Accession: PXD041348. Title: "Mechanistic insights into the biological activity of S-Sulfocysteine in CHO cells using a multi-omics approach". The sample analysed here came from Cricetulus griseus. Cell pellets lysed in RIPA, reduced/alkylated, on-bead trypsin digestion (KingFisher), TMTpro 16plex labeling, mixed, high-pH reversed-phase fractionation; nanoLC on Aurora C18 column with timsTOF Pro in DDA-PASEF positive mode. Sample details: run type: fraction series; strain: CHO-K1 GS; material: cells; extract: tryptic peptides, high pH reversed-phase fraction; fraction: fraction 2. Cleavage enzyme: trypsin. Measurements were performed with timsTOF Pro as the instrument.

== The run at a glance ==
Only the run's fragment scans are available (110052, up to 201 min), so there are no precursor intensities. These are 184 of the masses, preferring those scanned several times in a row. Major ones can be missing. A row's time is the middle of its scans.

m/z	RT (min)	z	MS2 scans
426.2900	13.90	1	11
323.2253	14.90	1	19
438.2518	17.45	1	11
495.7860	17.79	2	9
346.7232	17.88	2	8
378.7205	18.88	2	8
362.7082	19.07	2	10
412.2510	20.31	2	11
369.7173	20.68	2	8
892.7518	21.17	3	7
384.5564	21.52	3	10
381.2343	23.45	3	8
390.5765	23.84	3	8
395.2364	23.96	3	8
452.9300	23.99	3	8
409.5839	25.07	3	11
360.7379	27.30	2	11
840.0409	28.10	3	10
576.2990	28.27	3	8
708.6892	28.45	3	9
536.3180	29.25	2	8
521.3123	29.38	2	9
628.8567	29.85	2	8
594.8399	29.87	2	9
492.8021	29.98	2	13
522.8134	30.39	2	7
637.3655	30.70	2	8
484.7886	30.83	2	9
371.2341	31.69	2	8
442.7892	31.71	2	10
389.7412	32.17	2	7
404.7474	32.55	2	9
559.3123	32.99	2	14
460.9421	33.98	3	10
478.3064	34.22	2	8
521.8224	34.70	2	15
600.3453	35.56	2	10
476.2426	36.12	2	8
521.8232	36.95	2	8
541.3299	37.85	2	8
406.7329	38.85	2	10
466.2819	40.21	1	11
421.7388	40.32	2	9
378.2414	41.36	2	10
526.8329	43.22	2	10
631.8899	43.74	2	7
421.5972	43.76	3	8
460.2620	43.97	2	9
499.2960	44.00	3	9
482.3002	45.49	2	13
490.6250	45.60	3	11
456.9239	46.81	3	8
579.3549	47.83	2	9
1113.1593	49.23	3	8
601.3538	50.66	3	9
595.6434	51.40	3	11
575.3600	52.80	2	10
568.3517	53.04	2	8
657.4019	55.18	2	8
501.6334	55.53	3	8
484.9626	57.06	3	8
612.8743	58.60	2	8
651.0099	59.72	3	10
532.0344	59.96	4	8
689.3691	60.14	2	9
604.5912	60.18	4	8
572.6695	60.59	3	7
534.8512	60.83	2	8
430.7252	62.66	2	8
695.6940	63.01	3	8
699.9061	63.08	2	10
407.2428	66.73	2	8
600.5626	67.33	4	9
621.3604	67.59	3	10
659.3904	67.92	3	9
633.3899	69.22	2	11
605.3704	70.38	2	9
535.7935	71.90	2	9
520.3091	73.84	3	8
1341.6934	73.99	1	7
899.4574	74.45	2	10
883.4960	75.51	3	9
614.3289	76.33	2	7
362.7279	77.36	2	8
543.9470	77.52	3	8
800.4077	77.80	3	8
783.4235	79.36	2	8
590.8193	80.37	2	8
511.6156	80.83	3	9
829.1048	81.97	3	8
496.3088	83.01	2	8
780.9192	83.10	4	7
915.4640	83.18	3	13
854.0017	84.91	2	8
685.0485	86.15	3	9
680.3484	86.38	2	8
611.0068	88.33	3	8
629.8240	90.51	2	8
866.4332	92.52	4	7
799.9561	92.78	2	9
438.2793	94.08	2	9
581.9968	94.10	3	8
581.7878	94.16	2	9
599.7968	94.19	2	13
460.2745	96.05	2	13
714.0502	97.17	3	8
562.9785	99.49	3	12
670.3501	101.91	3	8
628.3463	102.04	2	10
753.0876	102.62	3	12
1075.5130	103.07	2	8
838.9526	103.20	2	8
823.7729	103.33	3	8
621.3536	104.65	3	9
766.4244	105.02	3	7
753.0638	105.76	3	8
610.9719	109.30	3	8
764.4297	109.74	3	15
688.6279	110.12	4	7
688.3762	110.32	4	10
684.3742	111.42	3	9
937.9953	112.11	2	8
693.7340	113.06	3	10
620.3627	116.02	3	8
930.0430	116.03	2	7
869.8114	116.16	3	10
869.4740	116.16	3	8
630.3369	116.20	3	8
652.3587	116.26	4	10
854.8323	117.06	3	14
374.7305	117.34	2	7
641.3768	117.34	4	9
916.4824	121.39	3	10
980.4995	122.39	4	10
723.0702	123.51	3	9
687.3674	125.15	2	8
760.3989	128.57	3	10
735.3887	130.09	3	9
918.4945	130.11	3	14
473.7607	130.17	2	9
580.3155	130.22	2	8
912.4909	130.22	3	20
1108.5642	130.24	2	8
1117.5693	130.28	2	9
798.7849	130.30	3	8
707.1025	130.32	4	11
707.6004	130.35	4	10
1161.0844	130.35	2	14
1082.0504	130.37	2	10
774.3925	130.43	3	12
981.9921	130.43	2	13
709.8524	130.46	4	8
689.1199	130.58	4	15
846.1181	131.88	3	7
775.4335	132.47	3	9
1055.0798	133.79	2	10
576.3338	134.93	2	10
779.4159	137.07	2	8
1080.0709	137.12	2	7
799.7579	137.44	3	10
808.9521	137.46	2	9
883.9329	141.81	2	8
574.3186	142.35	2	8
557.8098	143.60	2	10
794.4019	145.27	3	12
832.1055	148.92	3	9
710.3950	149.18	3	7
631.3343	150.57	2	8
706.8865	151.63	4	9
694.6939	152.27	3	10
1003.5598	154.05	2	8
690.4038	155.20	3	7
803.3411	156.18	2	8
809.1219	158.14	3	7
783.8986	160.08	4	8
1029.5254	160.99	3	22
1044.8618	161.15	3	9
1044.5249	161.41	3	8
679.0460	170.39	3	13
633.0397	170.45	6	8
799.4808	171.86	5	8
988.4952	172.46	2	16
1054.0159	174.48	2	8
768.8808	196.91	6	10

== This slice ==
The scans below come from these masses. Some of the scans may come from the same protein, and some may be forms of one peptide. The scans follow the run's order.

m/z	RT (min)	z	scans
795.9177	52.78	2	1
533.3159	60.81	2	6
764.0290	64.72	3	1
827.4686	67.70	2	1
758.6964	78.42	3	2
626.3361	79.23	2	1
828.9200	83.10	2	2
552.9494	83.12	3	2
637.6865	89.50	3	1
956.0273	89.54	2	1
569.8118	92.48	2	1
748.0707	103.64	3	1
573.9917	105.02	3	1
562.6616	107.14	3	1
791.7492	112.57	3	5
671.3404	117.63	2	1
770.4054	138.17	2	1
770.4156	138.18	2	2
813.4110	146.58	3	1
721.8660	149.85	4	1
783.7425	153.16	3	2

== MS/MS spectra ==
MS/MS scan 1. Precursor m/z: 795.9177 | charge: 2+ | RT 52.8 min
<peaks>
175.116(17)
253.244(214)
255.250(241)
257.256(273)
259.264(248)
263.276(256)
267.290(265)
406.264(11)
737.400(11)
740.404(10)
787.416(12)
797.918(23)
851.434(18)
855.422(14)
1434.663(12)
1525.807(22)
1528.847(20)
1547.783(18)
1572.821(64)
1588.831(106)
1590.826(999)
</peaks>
Putative IDs:
1. (+304.21)-TGSSVDC(+57.02)EK(+304.21) [90%]
Source protein: Caspase-9 (I79_020089, G3I954)
Fragment ions: 406.264 -> b1+; 740.404 -> y3+; 787.416 -> precursor-NH3++; 851.434 -> b6+; 855.422 -> y4+; 1590.826 -> precursor+

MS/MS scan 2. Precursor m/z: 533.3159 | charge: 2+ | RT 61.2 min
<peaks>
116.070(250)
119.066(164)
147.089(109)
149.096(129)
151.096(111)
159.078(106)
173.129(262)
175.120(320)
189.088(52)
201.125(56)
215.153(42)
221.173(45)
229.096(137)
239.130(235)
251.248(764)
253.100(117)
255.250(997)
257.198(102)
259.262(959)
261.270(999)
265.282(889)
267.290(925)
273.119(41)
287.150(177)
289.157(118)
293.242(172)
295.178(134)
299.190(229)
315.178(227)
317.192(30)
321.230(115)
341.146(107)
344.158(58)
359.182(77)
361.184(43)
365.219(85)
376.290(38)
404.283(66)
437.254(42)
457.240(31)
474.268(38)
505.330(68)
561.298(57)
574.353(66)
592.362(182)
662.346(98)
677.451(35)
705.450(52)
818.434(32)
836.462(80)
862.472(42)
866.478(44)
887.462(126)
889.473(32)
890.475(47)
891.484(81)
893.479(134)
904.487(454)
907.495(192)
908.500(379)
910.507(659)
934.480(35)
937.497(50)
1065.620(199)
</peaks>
Putative IDs:
1. (+304.21)-VTSIADR [90%]
Source protein: Ribose-phosphate pyrophosphokinase 1 (Prps1, A0A3L7H1I9)
Fragment ions: 175.120 -> y1+; 273.119 -> y2-NH3+; 344.158 -> y3-NH3+; 361.184 -> y3+; 376.290 -> a1+; 404.283 -> b1+; 457.240 -> y4-NH3+; 474.268 -> y4+; 505.330 -> b2+; 561.298 -> y5+; 574.353 -> b3-H2O+; 592.362 -> b3+; 662.346 -> y6+; 677.451 -> a4+; 705.450 -> b4+; 1065.620 -> precursor+

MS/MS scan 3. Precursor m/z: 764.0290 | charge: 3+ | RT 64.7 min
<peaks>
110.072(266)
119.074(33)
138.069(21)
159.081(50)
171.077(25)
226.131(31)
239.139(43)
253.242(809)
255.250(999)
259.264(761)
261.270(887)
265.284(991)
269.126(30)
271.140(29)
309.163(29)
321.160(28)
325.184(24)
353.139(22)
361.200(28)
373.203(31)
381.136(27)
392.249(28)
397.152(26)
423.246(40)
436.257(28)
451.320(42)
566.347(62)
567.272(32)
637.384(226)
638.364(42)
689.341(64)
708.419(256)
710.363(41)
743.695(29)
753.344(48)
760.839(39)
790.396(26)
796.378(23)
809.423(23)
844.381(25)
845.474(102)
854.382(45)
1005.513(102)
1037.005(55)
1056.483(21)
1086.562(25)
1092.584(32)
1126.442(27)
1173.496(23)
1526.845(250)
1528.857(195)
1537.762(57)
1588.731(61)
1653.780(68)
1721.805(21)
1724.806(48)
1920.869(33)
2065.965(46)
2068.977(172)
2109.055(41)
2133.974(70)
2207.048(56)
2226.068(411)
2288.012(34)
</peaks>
Putative IDs:
1. (+304.21)-DM(+15.99)ADTC(+57.02)GTIC(+57.02)HAADK(+304.21) [99%]
Source protein: Ribose-phosphate pyrophosphokinase 1 (Prps1, A0A3L7H1I9)
Fragment ions: 110.072 -> Imm-H; 392.249 -> a1+; 423.246 -> y5++; 451.320 -> y1+; 566.347 -> y2+; 567.272 -> b2+; 637.384 -> y3+; 689.341 -> b4-CH4SO+; 708.419 -> y4+; 753.344 -> b4+; 790.396 -> b5-CH4SO+; 845.474 -> y5+; 854.382 -> b5+; 1005.513 -> y6+; 1537.762 -> y11+

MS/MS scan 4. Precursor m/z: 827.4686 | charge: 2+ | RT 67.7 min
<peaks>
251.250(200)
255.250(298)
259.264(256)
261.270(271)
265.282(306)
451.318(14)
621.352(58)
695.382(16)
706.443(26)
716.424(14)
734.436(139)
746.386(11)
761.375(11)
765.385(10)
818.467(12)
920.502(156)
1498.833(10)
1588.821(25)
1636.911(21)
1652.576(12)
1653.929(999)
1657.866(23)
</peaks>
Putative IDs:
1. (+304.21)-TNTIPQEDK(+304.21) [80%]
Source protein: Ribose-phosphate pyrophosphokinase 1 (Prps1, A0A3L7H1I9), if the peptide is right
Fragment ions: 451.318 -> y1+; 621.352 -> b3+; 695.382 -> y3+; 706.443 -> a4+; 716.424 -> b4-H2O+; 734.436 -> b4+; 818.467 -> precursor-H2O++; 920.502 -> y5+; 1653.929 -> precursor+

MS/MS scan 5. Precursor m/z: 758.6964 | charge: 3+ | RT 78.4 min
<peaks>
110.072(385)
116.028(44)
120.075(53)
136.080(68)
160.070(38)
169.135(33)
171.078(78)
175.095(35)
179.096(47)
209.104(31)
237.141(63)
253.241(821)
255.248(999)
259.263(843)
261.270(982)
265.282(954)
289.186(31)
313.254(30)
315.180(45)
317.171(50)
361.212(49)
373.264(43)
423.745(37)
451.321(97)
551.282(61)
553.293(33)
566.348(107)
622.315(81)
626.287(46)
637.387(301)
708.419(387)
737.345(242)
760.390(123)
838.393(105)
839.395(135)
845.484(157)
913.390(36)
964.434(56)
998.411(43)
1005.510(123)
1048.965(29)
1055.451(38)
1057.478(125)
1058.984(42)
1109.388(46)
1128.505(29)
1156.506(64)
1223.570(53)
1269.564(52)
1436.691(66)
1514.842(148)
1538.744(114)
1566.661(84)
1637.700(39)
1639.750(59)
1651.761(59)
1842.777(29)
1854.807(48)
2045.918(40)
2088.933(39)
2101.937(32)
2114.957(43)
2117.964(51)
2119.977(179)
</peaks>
Against scan 3, this peptide measures about 16.00 Da lighter. The peaks in common include scan 3's y1+, y2+, y3+, y4+, y5+ and y6+. Moved by the same mass: scan 3's b2+ to 551.282, b4+ to 737.345, b5+ to 838.393.
Putative IDs:
1. (+304.21)-DMADTC(+57.02)GTIC(+57.02)HAADK(+304.21) [99%]
Source protein: Ribose-phosphate pyrophosphokinase 1 (Prps1, A0A3L7H1I9)
Fragment ions: 110.072 -> Imm-H; 451.321 -> y1+; 551.282 -> b2+; 566.348 -> y2+; 622.315 -> b3+; 637.387 -> y3+; 708.419 -> y4+; 737.345 -> b4+; 838.393 -> b5+; 845.484 -> y5+; 998.411 -> b6+; 1005.510 -> y6+; 1055.451 -> b7+; 1128.505 -> a8+; 1156.506 -> b8+; 1269.564 -> b9+; 1436.691 -> y10+; 1566.661 -> b11+; 1637.700 -> b12+

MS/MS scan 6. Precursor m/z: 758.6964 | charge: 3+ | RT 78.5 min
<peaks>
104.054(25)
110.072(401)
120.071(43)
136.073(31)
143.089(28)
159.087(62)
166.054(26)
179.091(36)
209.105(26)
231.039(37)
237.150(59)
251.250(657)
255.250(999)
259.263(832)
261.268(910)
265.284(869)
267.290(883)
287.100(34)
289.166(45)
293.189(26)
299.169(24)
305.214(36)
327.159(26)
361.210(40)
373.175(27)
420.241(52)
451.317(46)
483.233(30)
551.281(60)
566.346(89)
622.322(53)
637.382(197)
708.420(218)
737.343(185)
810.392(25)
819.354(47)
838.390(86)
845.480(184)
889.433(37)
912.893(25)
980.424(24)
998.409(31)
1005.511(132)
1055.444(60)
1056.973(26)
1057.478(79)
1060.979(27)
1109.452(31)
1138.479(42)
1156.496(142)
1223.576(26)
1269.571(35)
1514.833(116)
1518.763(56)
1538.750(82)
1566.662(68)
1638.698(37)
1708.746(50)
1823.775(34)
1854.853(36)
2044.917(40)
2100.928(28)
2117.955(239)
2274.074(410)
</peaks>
Same precursor as scan 5 and at about the same time. The peaks in common include scan 5's b9+, b11+, y1+, y2+, y3+, y4+, y5+ and y6+.
Putative IDs:
1. (+304.21)-DMADTC(+57.02)GTIC(+57.02)HAADK(+304.21) [99%]
Source protein: Ribose-phosphate pyrophosphokinase 1 (Prps1, A0A3L7H1I9)
Fragment ions: 104.054 -> Imm-M; 110.072 -> Imm-H; 305.214 -> intact tag; 420.241 -> b1+; 451.317 -> y1+; 551.281 -> b2+; 566.346 -> y2+; 622.322 -> b3+; 637.382 -> y3+; 708.420 -> y4+; 737.343 -> b4+; 810.392 -> a5+; 819.354 -> b12++; 838.390 -> b5+; 845.480 -> y5+; 980.424 -> b6-H2O+; 998.409 -> b6+; 1005.511 -> y6+; 1055.444 -> b7+; 1138.479 -> b8-H2O+; 1156.496 -> b8+; 1269.571 -> b9+; 1566.662 -> b11+; 1708.746 -> b13+; 1823.775 -> b14+; 1854.853 -> y14+; 2274.074 -> precursor+

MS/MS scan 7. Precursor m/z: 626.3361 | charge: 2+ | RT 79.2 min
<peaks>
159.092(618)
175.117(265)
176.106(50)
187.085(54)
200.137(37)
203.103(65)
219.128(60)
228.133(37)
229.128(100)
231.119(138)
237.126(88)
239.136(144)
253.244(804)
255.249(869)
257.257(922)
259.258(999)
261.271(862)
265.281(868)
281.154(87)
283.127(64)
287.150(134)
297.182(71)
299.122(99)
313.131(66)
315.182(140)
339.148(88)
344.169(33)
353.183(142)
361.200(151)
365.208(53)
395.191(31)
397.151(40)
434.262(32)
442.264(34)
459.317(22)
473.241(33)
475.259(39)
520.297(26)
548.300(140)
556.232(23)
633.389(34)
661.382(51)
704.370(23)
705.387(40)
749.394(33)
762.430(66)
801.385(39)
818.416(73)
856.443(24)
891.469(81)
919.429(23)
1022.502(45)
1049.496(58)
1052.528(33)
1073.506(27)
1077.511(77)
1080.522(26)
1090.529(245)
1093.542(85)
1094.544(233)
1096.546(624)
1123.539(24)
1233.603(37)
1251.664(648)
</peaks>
Putative IDs:
1. (+304.21)-ENITEWR [90%]
Source protein: a variant or close relative of Ribose-phosphate pyrophosphokinase 1 (Prps1, A0A3L7H1I9)
Fragment ions: 159.092 -> Imm-W; 175.117 -> y1+; 344.169 -> y2-NH3+; 361.200 -> y2+; 434.262 -> b1+; 520.297 -> a2+; 548.300 -> b2+; 633.389 -> a3+; 661.382 -> b3+; 704.370 -> y5+; 762.430 -> b4+; 801.385 -> y6-NH3+; 818.416 -> y6+; 891.469 -> b5+; 1251.664 -> precursor+

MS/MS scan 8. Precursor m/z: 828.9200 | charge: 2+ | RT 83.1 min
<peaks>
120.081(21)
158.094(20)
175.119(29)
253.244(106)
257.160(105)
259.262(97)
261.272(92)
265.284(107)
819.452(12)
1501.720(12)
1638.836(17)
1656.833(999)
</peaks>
Putative IDs:
1. (+304.21)-GISQEQMQEFR [60%]
Source protein: Alpha-actinin-4 isoform X2 (Actn4, A0A9J7JZJ7), if the peptide is right
Fragment ions: 120.081 -> Imm-F; 158.094 -> y1-NH3+; 175.119 -> y1+; 819.452 -> b5+; 1656.833 -> precursor+

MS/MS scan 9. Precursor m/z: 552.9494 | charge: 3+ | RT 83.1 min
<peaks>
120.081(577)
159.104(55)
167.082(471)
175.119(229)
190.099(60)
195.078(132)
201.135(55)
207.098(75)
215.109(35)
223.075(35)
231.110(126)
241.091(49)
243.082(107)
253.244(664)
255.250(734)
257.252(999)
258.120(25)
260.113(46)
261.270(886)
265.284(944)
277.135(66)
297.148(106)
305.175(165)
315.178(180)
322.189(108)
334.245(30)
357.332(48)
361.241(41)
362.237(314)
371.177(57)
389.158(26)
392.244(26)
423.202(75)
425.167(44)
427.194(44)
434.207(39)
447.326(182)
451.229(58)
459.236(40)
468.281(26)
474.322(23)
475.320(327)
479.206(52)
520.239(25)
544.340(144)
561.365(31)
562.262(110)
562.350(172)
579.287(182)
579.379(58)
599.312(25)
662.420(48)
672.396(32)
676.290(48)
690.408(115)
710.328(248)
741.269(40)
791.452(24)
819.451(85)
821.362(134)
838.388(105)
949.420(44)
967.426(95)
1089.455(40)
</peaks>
Putative IDs:
1. (+304.21)-GISQEQMQEFR [99%]
Source protein: Alpha-actinin-4 isoform X2 (Actn4, A0A9J7JZJ7)
Fragment ions: 120.081 -> Imm-F; 175.119 -> y1+; 322.189 -> y2+; 334.245 -> a1+; 362.237 -> b1+; 434.207 -> y3-NH3+; 447.326 -> a2+; 451.229 -> y3+; 475.320 -> b2+; 544.340 -> b3-H2O+; 562.262 -> y4-NH3+; 562.350 -> b3+; 579.287 -> y4+; 672.396 -> b4-H2O+; 690.408 -> b4+; 710.328 -> y5+; 791.452 -> a5+; 819.451 -> b5+; 821.362 -> y6-NH3+; 838.388 -> y6+; 949.420 -> y7-H2O+; 967.426 -> y7+

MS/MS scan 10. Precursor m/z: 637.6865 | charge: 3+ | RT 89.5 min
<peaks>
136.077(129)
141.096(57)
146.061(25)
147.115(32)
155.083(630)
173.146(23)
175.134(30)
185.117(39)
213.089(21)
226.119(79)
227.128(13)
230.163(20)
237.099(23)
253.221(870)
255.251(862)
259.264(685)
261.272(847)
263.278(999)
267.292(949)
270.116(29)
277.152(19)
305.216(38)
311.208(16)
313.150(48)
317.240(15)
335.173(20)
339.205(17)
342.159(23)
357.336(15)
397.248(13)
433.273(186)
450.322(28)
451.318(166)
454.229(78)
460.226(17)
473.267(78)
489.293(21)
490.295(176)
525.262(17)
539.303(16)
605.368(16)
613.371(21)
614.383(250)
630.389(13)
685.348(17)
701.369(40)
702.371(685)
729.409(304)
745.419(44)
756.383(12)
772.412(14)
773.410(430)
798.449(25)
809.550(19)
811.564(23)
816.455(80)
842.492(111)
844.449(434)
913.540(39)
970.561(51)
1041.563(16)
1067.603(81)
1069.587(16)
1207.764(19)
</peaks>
Putative IDs:
1. (+304.21)-QGPDAAPGALDYK(+304.21) [99%]
Source protein: Alpha-actinin-4 isoform X2 (Actn4, A0A9J7JZJ7)
Fragment ions: 136.077 -> Imm-Y; 226.119 -> int APG; 305.216 -> intact tag; 339.205 -> int PGAL; 433.273 -> b1+; 451.318 -> y1+; 454.229 -> int PGALD; 473.267 -> b2-NH3+; 490.295 -> b2+; 614.383 -> y2+; 685.348 -> b4-NH3+; 702.371 -> b4+; 729.409 -> y3+; 745.419 -> a5+; 756.383 -> b5-NH3+; 773.410 -> b5+; 816.455 -> a6+; 842.492 -> y4+; 844.449 -> b6+; 913.540 -> y5+; 970.561 -> y6+; 1067.603 -> y7+

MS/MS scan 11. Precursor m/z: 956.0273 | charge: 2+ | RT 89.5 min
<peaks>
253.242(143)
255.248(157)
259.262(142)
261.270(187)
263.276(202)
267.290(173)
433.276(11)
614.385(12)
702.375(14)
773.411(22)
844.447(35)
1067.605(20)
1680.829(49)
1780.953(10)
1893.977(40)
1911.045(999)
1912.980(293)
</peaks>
The same neutral mass as scan 10, in a different charge state and at about the same time. Shared peaks include scan 10's b1+, b4+, b5+, b6+, y2+ and y7+.
Putative IDs:
1. (+304.21)-QGPDAAPGALDYK(+304.21) [90%]
Source protein: Alpha-actinin-4 isoform X2 (Actn4, A0A9J7JZJ7)
Fragment ions: 433.276 -> b1+; 614.385 -> y2+; 702.375 -> b4+; 773.411 -> b5+; 844.447 -> b6+; 1067.605 -> y7+; 1911.045 -> precursor+

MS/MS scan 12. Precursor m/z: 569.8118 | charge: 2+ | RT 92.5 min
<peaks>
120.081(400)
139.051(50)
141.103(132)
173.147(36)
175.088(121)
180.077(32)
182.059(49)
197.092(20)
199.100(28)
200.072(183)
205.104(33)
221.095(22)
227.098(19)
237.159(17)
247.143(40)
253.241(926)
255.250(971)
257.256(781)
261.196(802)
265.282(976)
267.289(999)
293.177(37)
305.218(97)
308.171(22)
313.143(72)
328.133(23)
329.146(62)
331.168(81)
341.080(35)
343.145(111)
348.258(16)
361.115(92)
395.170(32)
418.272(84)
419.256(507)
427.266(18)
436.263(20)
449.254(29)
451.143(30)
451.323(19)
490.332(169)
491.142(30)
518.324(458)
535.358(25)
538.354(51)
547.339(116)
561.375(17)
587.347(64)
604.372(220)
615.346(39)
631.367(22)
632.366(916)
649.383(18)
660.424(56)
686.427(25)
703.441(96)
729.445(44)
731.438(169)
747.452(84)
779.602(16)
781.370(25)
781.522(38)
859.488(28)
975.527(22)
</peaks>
Putative IDs:
1. (+304.21)-NVNVQNF [85%]
Source protein: Alpha-actinin-4 isoform X2 (Actn4, A0A9J7JZJ7)
Fragment ions: 120.081 -> Imm-F; 419.256 -> b1+; 490.332 -> a2+; 518.324 -> b2+; 604.372 -> a3+; 615.346 -> b3-NH3+; 632.366 -> b3+; 703.441 -> a4+; 731.438 -> b4+; 859.488 -> b5+

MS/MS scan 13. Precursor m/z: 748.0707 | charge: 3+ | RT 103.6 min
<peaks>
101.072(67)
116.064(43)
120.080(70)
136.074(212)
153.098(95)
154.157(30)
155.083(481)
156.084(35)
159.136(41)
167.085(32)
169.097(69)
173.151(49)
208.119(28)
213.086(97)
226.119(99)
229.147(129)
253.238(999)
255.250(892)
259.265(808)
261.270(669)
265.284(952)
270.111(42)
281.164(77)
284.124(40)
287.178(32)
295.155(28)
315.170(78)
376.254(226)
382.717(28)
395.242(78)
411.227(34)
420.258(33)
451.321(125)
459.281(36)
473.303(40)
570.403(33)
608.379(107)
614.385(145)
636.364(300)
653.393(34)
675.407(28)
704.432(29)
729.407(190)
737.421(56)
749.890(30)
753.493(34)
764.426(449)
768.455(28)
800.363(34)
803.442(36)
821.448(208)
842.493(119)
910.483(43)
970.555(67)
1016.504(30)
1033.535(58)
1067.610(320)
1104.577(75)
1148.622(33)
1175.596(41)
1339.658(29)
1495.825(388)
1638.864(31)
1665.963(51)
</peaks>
Against scan 11, the neutral mass is about 331.15 Da heavier. Shared peaks include scan 11's y2+ and y7+. Moved by the same mass: that scan's b1+ to 764.426 (b4+ here), b4+ to 1033.535 (b7+ here), b5+ to 1104.577 (b8+ here), b6+ to 1175.596 (b9+ here).
Putative IDs:
1. (+304.21)-APYQGPDAAPGALDYK(+304.21) [99%]
Source protein: Alpha-actinin-4 isoform X2 (Actn4, A0A9J7JZJ7)
Fragment ions: 101.072 -> Imm-Q; 136.074 -> Imm-Y; 226.119 -> int APG; 270.111 -> int GPD; 284.124 -> int PDA; 376.254 -> b1+; 451.321 -> y1+; 473.303 -> b2+; 608.379 -> a3+; 614.385 -> y2+; 636.364 -> b3+; 729.407 -> y3+; 764.426 -> b4+; 803.442 -> b5-H2O+; 821.448 -> b5+; 842.493 -> y4+; 970.555 -> y6+; 1016.504 -> b7-NH3+; 1033.535 -> b7+; 1067.610 -> y7+; 1104.577 -> b8+; 1175.596 -> b9+

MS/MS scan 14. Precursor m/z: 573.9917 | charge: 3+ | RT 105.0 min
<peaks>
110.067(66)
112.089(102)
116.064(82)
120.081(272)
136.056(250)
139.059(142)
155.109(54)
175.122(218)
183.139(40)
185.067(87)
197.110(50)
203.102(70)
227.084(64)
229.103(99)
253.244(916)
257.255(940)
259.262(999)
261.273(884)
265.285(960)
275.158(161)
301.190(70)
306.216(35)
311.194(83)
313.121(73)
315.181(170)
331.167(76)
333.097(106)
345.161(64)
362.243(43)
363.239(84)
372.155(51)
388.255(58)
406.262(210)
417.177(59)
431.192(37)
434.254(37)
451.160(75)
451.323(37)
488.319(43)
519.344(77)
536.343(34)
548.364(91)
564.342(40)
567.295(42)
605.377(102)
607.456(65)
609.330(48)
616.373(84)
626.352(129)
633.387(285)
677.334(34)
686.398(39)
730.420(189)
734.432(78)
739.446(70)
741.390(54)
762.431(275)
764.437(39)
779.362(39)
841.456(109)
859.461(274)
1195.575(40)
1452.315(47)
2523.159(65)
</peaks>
Putative IDs:
1. (+304.21)-TINEVENQVLTR [99%]
Source protein: a variant or close relative of Alpha-actinin-4 isoform X2 (Actn4, A0A9J7JZJ7)
Fragment ions: 175.122 -> y1+; 406.262 -> b1+; 488.319 -> y4+; 519.344 -> b2+; 616.373 -> y5+; 633.387 -> b3+; 730.420 -> y6+; 734.432 -> a4+; 762.431 -> b4+; 841.456 -> y7-H2O+; 859.461 -> y7+

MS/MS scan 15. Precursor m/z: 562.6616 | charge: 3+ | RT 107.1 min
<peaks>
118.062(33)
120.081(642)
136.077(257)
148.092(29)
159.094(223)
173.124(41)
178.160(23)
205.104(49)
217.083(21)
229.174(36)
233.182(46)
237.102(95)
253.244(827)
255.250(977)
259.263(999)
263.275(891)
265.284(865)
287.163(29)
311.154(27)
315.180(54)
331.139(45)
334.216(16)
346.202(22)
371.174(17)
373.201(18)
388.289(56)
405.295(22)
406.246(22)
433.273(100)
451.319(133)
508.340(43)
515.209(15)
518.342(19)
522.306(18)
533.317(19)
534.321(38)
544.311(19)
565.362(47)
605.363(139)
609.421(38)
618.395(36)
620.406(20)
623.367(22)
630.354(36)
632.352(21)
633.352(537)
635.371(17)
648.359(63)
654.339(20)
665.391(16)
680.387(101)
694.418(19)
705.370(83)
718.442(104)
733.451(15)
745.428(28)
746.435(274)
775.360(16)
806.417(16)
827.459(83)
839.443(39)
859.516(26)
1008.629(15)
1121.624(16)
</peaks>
Putative IDs:
1. (+304.21)-QEALIFDNK(+304.21) [99%]
Source protein: Alpha-actinin-4 isoform X2 (Actn4, A0A9J7JZJ7)
Fragment ions: 120.081 -> Imm-F; 433.273 -> b1+; 451.319 -> y1+; 534.321 -> a2+; 565.362 -> y2+; 605.363 -> a3+; 633.352 -> b3+; 680.387 -> y3+; 718.442 -> a4+; 746.435 -> b4+; 827.459 -> y4+; 859.516 -> b5+; 1121.624 -> b7+

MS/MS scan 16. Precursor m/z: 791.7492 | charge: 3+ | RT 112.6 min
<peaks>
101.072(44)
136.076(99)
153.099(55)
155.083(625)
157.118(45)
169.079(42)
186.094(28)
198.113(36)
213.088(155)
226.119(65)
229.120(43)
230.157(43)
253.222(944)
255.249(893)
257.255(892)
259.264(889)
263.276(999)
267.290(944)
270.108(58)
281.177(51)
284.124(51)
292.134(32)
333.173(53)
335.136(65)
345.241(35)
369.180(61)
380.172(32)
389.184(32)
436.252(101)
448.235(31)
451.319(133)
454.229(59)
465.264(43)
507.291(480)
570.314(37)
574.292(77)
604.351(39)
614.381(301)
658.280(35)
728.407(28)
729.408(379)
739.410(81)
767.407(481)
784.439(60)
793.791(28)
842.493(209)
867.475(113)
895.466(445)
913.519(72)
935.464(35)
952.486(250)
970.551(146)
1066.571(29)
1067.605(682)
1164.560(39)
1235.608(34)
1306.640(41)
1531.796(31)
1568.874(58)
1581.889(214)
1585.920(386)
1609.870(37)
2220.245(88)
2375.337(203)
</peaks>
Against scan 13, the neutral mass is about 131.04 Da heavier. The peaks in common include scan 13's y1+, y2+, y3+, y4+, y6+ and y7+. Moved by the same mass: scan 13's b1+ to 507.291 (b2+ here), b3+ to 767.407 (b4+ here), b4+ to 895.466 (b5+ here), b5+ to 952.486 (b6+ here), b7+ to 1164.560 (b8+ here).
Putative IDs:
1. (+304.21)-MAPYQGPDAAPGALDYK(+304.21) [99%]
Source protein: Alpha-actinin-4 isoform X2 (Actn4, A0A9J7JZJ7)
Fragment ions: 101.072 -> Imm-Q; 136.076 -> Imm-Y; 226.119 -> int APG; 270.108 -> int GPD; 284.124 -> int PDA; 389.184 -> int PYQ; 436.252 -> b1+; 451.319 -> y1+; 454.229 -> int PGALD; 507.291 -> b2+; 614.381 -> y2+; 658.280 -> int PYQGPD; 729.408 -> y3+; 739.410 -> a4+; 767.407 -> b4+; 842.493 -> y4+; 867.475 -> a5+; 895.466 -> b5+; 935.464 -> b6-NH3+; 952.486 -> b6+; 970.551 -> y6+; 1067.605 -> y7+; 1164.560 -> b8+; 1235.608 -> b9+; 1306.640 -> b10+

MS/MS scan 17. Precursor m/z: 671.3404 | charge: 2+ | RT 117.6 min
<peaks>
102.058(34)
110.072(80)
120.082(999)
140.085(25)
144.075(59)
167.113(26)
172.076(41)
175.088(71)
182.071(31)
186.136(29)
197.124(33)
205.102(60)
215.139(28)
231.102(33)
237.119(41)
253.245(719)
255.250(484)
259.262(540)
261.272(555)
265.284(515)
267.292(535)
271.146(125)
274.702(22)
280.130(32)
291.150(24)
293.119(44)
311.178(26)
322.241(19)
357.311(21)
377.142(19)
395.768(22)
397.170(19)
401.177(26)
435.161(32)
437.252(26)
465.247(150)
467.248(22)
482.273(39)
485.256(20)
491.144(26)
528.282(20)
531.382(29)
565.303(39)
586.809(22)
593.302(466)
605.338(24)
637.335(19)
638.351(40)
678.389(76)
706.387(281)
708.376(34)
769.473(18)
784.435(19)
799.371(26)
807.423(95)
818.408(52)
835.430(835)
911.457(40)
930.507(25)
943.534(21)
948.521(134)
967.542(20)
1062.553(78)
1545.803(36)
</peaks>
Putative IDs:
1. (+304.21)-C(+57.02)QLEINFN [98%]
Source protein: Alpha-actinin-4 isoform X2 (Actn4, A0A9J7JZJ7)
Fragment ions: 120.082 -> Imm-F; 280.130 -> y2+; 377.142 -> y3-NH3+; 437.252 -> a1+; 465.247 -> b1+; 565.303 -> a2+; 593.302 -> b2+; 678.389 -> a3+; 706.387 -> b3+; 818.408 -> b4-NH3+; 835.430 -> b4+; 930.507 -> b5-H2O+; 948.521 -> b5+; 1062.553 -> b6+

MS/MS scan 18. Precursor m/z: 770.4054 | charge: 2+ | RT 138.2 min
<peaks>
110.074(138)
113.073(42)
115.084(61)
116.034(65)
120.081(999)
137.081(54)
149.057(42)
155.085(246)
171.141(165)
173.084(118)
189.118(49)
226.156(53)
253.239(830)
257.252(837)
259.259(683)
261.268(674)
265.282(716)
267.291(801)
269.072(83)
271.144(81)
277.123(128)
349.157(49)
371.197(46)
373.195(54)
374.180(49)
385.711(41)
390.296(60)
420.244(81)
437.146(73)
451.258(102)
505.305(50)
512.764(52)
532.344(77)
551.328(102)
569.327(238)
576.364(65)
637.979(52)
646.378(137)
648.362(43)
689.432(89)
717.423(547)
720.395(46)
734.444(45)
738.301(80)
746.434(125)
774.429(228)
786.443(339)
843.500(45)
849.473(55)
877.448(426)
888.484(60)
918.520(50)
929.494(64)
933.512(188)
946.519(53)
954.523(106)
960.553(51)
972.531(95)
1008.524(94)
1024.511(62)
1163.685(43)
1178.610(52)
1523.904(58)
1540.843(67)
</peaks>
Putative IDs:
1. (+304.21)-INNAC(+57.02)FEAVVV [35%]
Source protein: Ribose-phosphate pyrophosphokinase 1 (Prps1, A0A3L7H1I9), if the peptide is right
Fragment ions: 120.081 -> Imm-F; 390.296 -> a1+; 437.146 -> int C(+57.02)FE; 532.344 -> b2+; 646.378 -> b3+; 717.423 -> b4+; 877.448 -> b5+; 1024.511 -> b6+

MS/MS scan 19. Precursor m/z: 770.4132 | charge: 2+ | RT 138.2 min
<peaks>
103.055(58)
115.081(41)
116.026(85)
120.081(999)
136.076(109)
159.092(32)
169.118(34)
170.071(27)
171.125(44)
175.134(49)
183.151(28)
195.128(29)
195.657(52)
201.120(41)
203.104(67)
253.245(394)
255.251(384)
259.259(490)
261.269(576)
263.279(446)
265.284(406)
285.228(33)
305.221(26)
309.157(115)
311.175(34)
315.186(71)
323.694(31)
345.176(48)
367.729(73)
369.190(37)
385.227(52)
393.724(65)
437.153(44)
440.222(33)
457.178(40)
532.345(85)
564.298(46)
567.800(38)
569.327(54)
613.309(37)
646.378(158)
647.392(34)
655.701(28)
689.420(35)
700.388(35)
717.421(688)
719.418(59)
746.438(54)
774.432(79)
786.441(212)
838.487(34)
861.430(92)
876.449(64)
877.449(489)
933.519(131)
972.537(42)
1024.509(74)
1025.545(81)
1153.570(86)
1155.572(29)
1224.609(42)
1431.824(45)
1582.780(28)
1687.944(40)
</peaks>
Putative IDs:
1. (+304.21)-INNAC(+57.02)FEAVVV [98%]
Source protein: Ribose-phosphate pyrophosphokinase 1 (Prps1, A0A3L7H1I9)
Fragment ions: 120.081 -> Imm-F; 532.345 -> b2+; 646.378 -> b3+; 700.388 -> b4-NH3+; 717.421 -> b4+; 877.449 -> b5+; 1024.509 -> b6+; 1153.570 -> b7+; 1224.609 -> b8+

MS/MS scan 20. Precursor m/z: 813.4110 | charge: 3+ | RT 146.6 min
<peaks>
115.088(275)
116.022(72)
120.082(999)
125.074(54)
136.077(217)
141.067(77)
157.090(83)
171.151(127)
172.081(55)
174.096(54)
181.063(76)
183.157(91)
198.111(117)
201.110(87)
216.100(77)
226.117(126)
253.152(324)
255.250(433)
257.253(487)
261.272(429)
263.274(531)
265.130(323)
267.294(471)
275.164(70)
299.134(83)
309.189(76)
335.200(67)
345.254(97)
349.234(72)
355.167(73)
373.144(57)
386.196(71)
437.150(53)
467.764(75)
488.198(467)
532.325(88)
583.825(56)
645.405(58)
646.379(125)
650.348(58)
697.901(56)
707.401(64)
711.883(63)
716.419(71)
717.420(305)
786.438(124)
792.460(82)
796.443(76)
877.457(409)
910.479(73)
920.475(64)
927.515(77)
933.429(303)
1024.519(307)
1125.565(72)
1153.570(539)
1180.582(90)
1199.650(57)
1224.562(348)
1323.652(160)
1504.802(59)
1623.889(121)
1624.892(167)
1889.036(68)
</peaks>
Compared with scan 19, this peptide measures about 898.40 Da heavier. Shared peaks include that scan's b3+, b4+, b5+, b6+ and b7+.
Putative IDs:
1. (+304.21)-INNAC(+57.02)FEAVVVTNTIPQED [90%]
Source protein: Ribose-phosphate pyrophosphokinase 1 (Prps1, A0A3L7H1I9)
Fragment ions: 120.082 -> Imm-F; 437.150 -> int C(+57.02)FE; 488.198 -> y4+; 646.379 -> b3+; 717.420 -> b4+; 877.457 -> b5+; 1024.519 -> b6+; 1125.565 -> a7+; 1153.570 -> b7+; 1323.652 -> b9+; 1504.802 -> b11-NH3+

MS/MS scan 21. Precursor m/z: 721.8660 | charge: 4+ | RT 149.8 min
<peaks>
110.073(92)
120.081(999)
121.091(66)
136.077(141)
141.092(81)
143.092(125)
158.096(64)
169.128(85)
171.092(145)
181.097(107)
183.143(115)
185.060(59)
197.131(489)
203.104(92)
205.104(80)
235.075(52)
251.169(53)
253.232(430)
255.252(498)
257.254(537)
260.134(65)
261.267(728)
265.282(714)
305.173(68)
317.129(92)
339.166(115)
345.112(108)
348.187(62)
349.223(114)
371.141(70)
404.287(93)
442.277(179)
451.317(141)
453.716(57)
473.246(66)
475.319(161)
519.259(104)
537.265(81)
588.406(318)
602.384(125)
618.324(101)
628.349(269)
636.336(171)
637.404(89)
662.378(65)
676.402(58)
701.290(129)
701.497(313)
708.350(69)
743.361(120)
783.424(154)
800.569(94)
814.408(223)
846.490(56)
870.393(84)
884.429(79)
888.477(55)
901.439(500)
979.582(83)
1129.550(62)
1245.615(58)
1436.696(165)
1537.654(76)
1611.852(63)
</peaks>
Putative IDs:
1. (+304.21)-VAILVDDMADTC(+57.02)GTIC(+57.02)HAADK(+304.21) [90%]
Source protein: Ribose-phosphate pyrophosphokinase 1 (Prps1, A0A3L7H1I9)
Fragment ions: 110.073 -> Imm-H; 404.287 -> b1+; 451.317 -> y1+; 475.319 -> b2+; 588.406 -> b3+; 701.497 -> b4+; 800.569 -> b5+; 1436.696 -> y10+

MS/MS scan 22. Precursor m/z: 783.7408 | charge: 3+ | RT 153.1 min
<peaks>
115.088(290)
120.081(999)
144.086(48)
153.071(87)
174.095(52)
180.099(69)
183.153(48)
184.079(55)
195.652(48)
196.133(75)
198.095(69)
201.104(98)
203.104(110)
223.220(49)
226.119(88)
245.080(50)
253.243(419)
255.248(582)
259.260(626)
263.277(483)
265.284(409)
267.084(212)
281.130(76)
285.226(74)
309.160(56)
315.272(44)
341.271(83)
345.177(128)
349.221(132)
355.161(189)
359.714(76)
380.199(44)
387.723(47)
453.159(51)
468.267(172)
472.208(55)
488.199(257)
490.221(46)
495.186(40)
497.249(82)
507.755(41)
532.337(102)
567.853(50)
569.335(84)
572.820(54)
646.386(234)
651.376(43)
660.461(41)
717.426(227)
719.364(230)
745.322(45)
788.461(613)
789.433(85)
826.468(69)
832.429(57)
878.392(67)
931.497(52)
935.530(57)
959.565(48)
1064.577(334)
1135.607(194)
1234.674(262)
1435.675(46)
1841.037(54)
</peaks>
Putative IDs:
1. (+304.21)-INNAAFEAVVVTNTIPQED [90%]
Source protein: a variant or close relative of Ribose-phosphate pyrophosphokinase 1 (Prps1, A0A3L7H1I9)
Fragment ions: 120.081 -> Imm-F; 245.080 -> y2-H2O+; 355.161 -> int PQE; 488.199 -> y4+; 532.337 -> b2+; 646.386 -> b3+; 717.426 -> b4+; 788.461 -> b5+; 935.530 -> b6+; 1064.577 -> b7+; 1135.607 -> b8+; 1234.674 -> b9+

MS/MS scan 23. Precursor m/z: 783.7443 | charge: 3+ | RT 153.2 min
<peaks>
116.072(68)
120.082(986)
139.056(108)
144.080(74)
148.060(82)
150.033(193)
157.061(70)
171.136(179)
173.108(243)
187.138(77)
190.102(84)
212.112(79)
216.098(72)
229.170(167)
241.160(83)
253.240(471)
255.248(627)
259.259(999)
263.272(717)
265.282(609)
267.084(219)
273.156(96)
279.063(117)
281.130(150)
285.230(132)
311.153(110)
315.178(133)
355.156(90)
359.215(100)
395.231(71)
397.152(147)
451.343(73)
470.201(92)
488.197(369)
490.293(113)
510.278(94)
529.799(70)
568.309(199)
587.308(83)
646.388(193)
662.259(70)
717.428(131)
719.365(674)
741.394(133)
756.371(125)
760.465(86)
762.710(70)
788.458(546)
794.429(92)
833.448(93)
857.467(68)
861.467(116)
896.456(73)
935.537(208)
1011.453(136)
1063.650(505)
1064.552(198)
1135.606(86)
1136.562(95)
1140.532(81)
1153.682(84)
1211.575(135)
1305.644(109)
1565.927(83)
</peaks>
The same precursor as scan 22 and at about the same time. Shared peaks include that scan's b3+, b4+, b5+, b6+, b8+ and y4+.
Putative IDs:
1. (+304.21)-INNAAFEAVVVTNTIPQED [85%]
Source protein: a variant or close relative of Ribose-phosphate pyrophosphokinase 1 (Prps1, A0A3L7H1I9)
Fragment ions: 120.082 -> Imm-F; 488.197 -> y4+; 646.388 -> b3+; 717.428 -> b4+; 760.465 -> a5+; 788.458 -> b5+; 935.537 -> b6+; 1064.552 -> b7+; 1135.606 -> b8+

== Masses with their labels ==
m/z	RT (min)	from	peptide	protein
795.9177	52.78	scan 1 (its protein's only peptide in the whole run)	(+304.21)-TGSSVDC(+57.02)EK(+304.21)	Caspase-9 (G3I954) (rests on one peptide)
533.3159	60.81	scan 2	(+304.21)-VTSIADR	Prps1
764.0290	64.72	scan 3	(+304.21)-DM(+15.99)ADTC(+57.02)GTIC(+57.02)HAADK(+304.21)	Prps1
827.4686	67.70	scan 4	(+304.21)-TNTIPQEDK(+304.21) (uncertain)	Prps1, if the peptide is right
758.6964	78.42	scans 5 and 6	(+304.21)-DMADTC(+57.02)GTIC(+57.02)HAADK(+304.21)	Prps1
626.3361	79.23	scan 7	(+304.21)-ENITEWR	a variant or close relative of Prps1
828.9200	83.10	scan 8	(+304.21)-GISQEQMQEFR (uncertain)	Actn4, if the peptide is right
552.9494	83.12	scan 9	(+304.21)-GISQEQMQEFR	Actn4
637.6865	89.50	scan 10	(+304.21)-QGPDAAPGALDYK(+304.21)	Actn4
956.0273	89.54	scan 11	(+304.21)-QGPDAAPGALDYK(+304.21)	Actn4
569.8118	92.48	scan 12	(+304.21)-NVNVQNF	Actn4
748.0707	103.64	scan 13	(+304.21)-APYQGPDAAPGALDYK(+304.21)	Actn4
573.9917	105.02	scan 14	(+304.21)-TINEVENQVLTR	a variant or close relative of Actn4
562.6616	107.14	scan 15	(+304.21)-QEALIFDNK(+304.21)	Actn4
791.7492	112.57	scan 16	(+304.21)-MAPYQGPDAAPGALDYK(+304.21)	Actn4
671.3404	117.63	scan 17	(+304.21)-C(+57.02)QLEINFN	Actn4
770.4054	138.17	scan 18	(+304.21)-INNAC(+57.02)FEAVVV (only a guess)	Prps1, if the peptide is right
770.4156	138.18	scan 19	(+304.21)-INNAC(+57.02)FEAVVV	Prps1
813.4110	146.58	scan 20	(+304.21)-INNAC(+57.02)FEAVVVTNTIPQED	Prps1
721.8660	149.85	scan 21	(+304.21)-VAILVDDMADTC(+57.02)GTIC(+57.02)HAADK(+304.21)	Prps1
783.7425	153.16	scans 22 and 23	(+304.21)-INNAAFEAVVVTNTIPQED	a variant or close relative of Prps1

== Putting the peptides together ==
- Scans 2, 3, 5, 6, 7, 19, 20, 21, 22 and 23: 7 peptides of Ribose-phosphate pyrophosphokinase 1 (Prps1, A0A3L7H1I9) or of its close relatives. Scans 4 and 18 may belong here too.
- Scans 9, 10, 11, 12, 13, 14, 15, 16 and 17: 8 peptides of Alpha-actinin-4 isoform X2 (Actn4, A0A9J7JZJ7) or of its close relatives. Scan 8 may belong here too.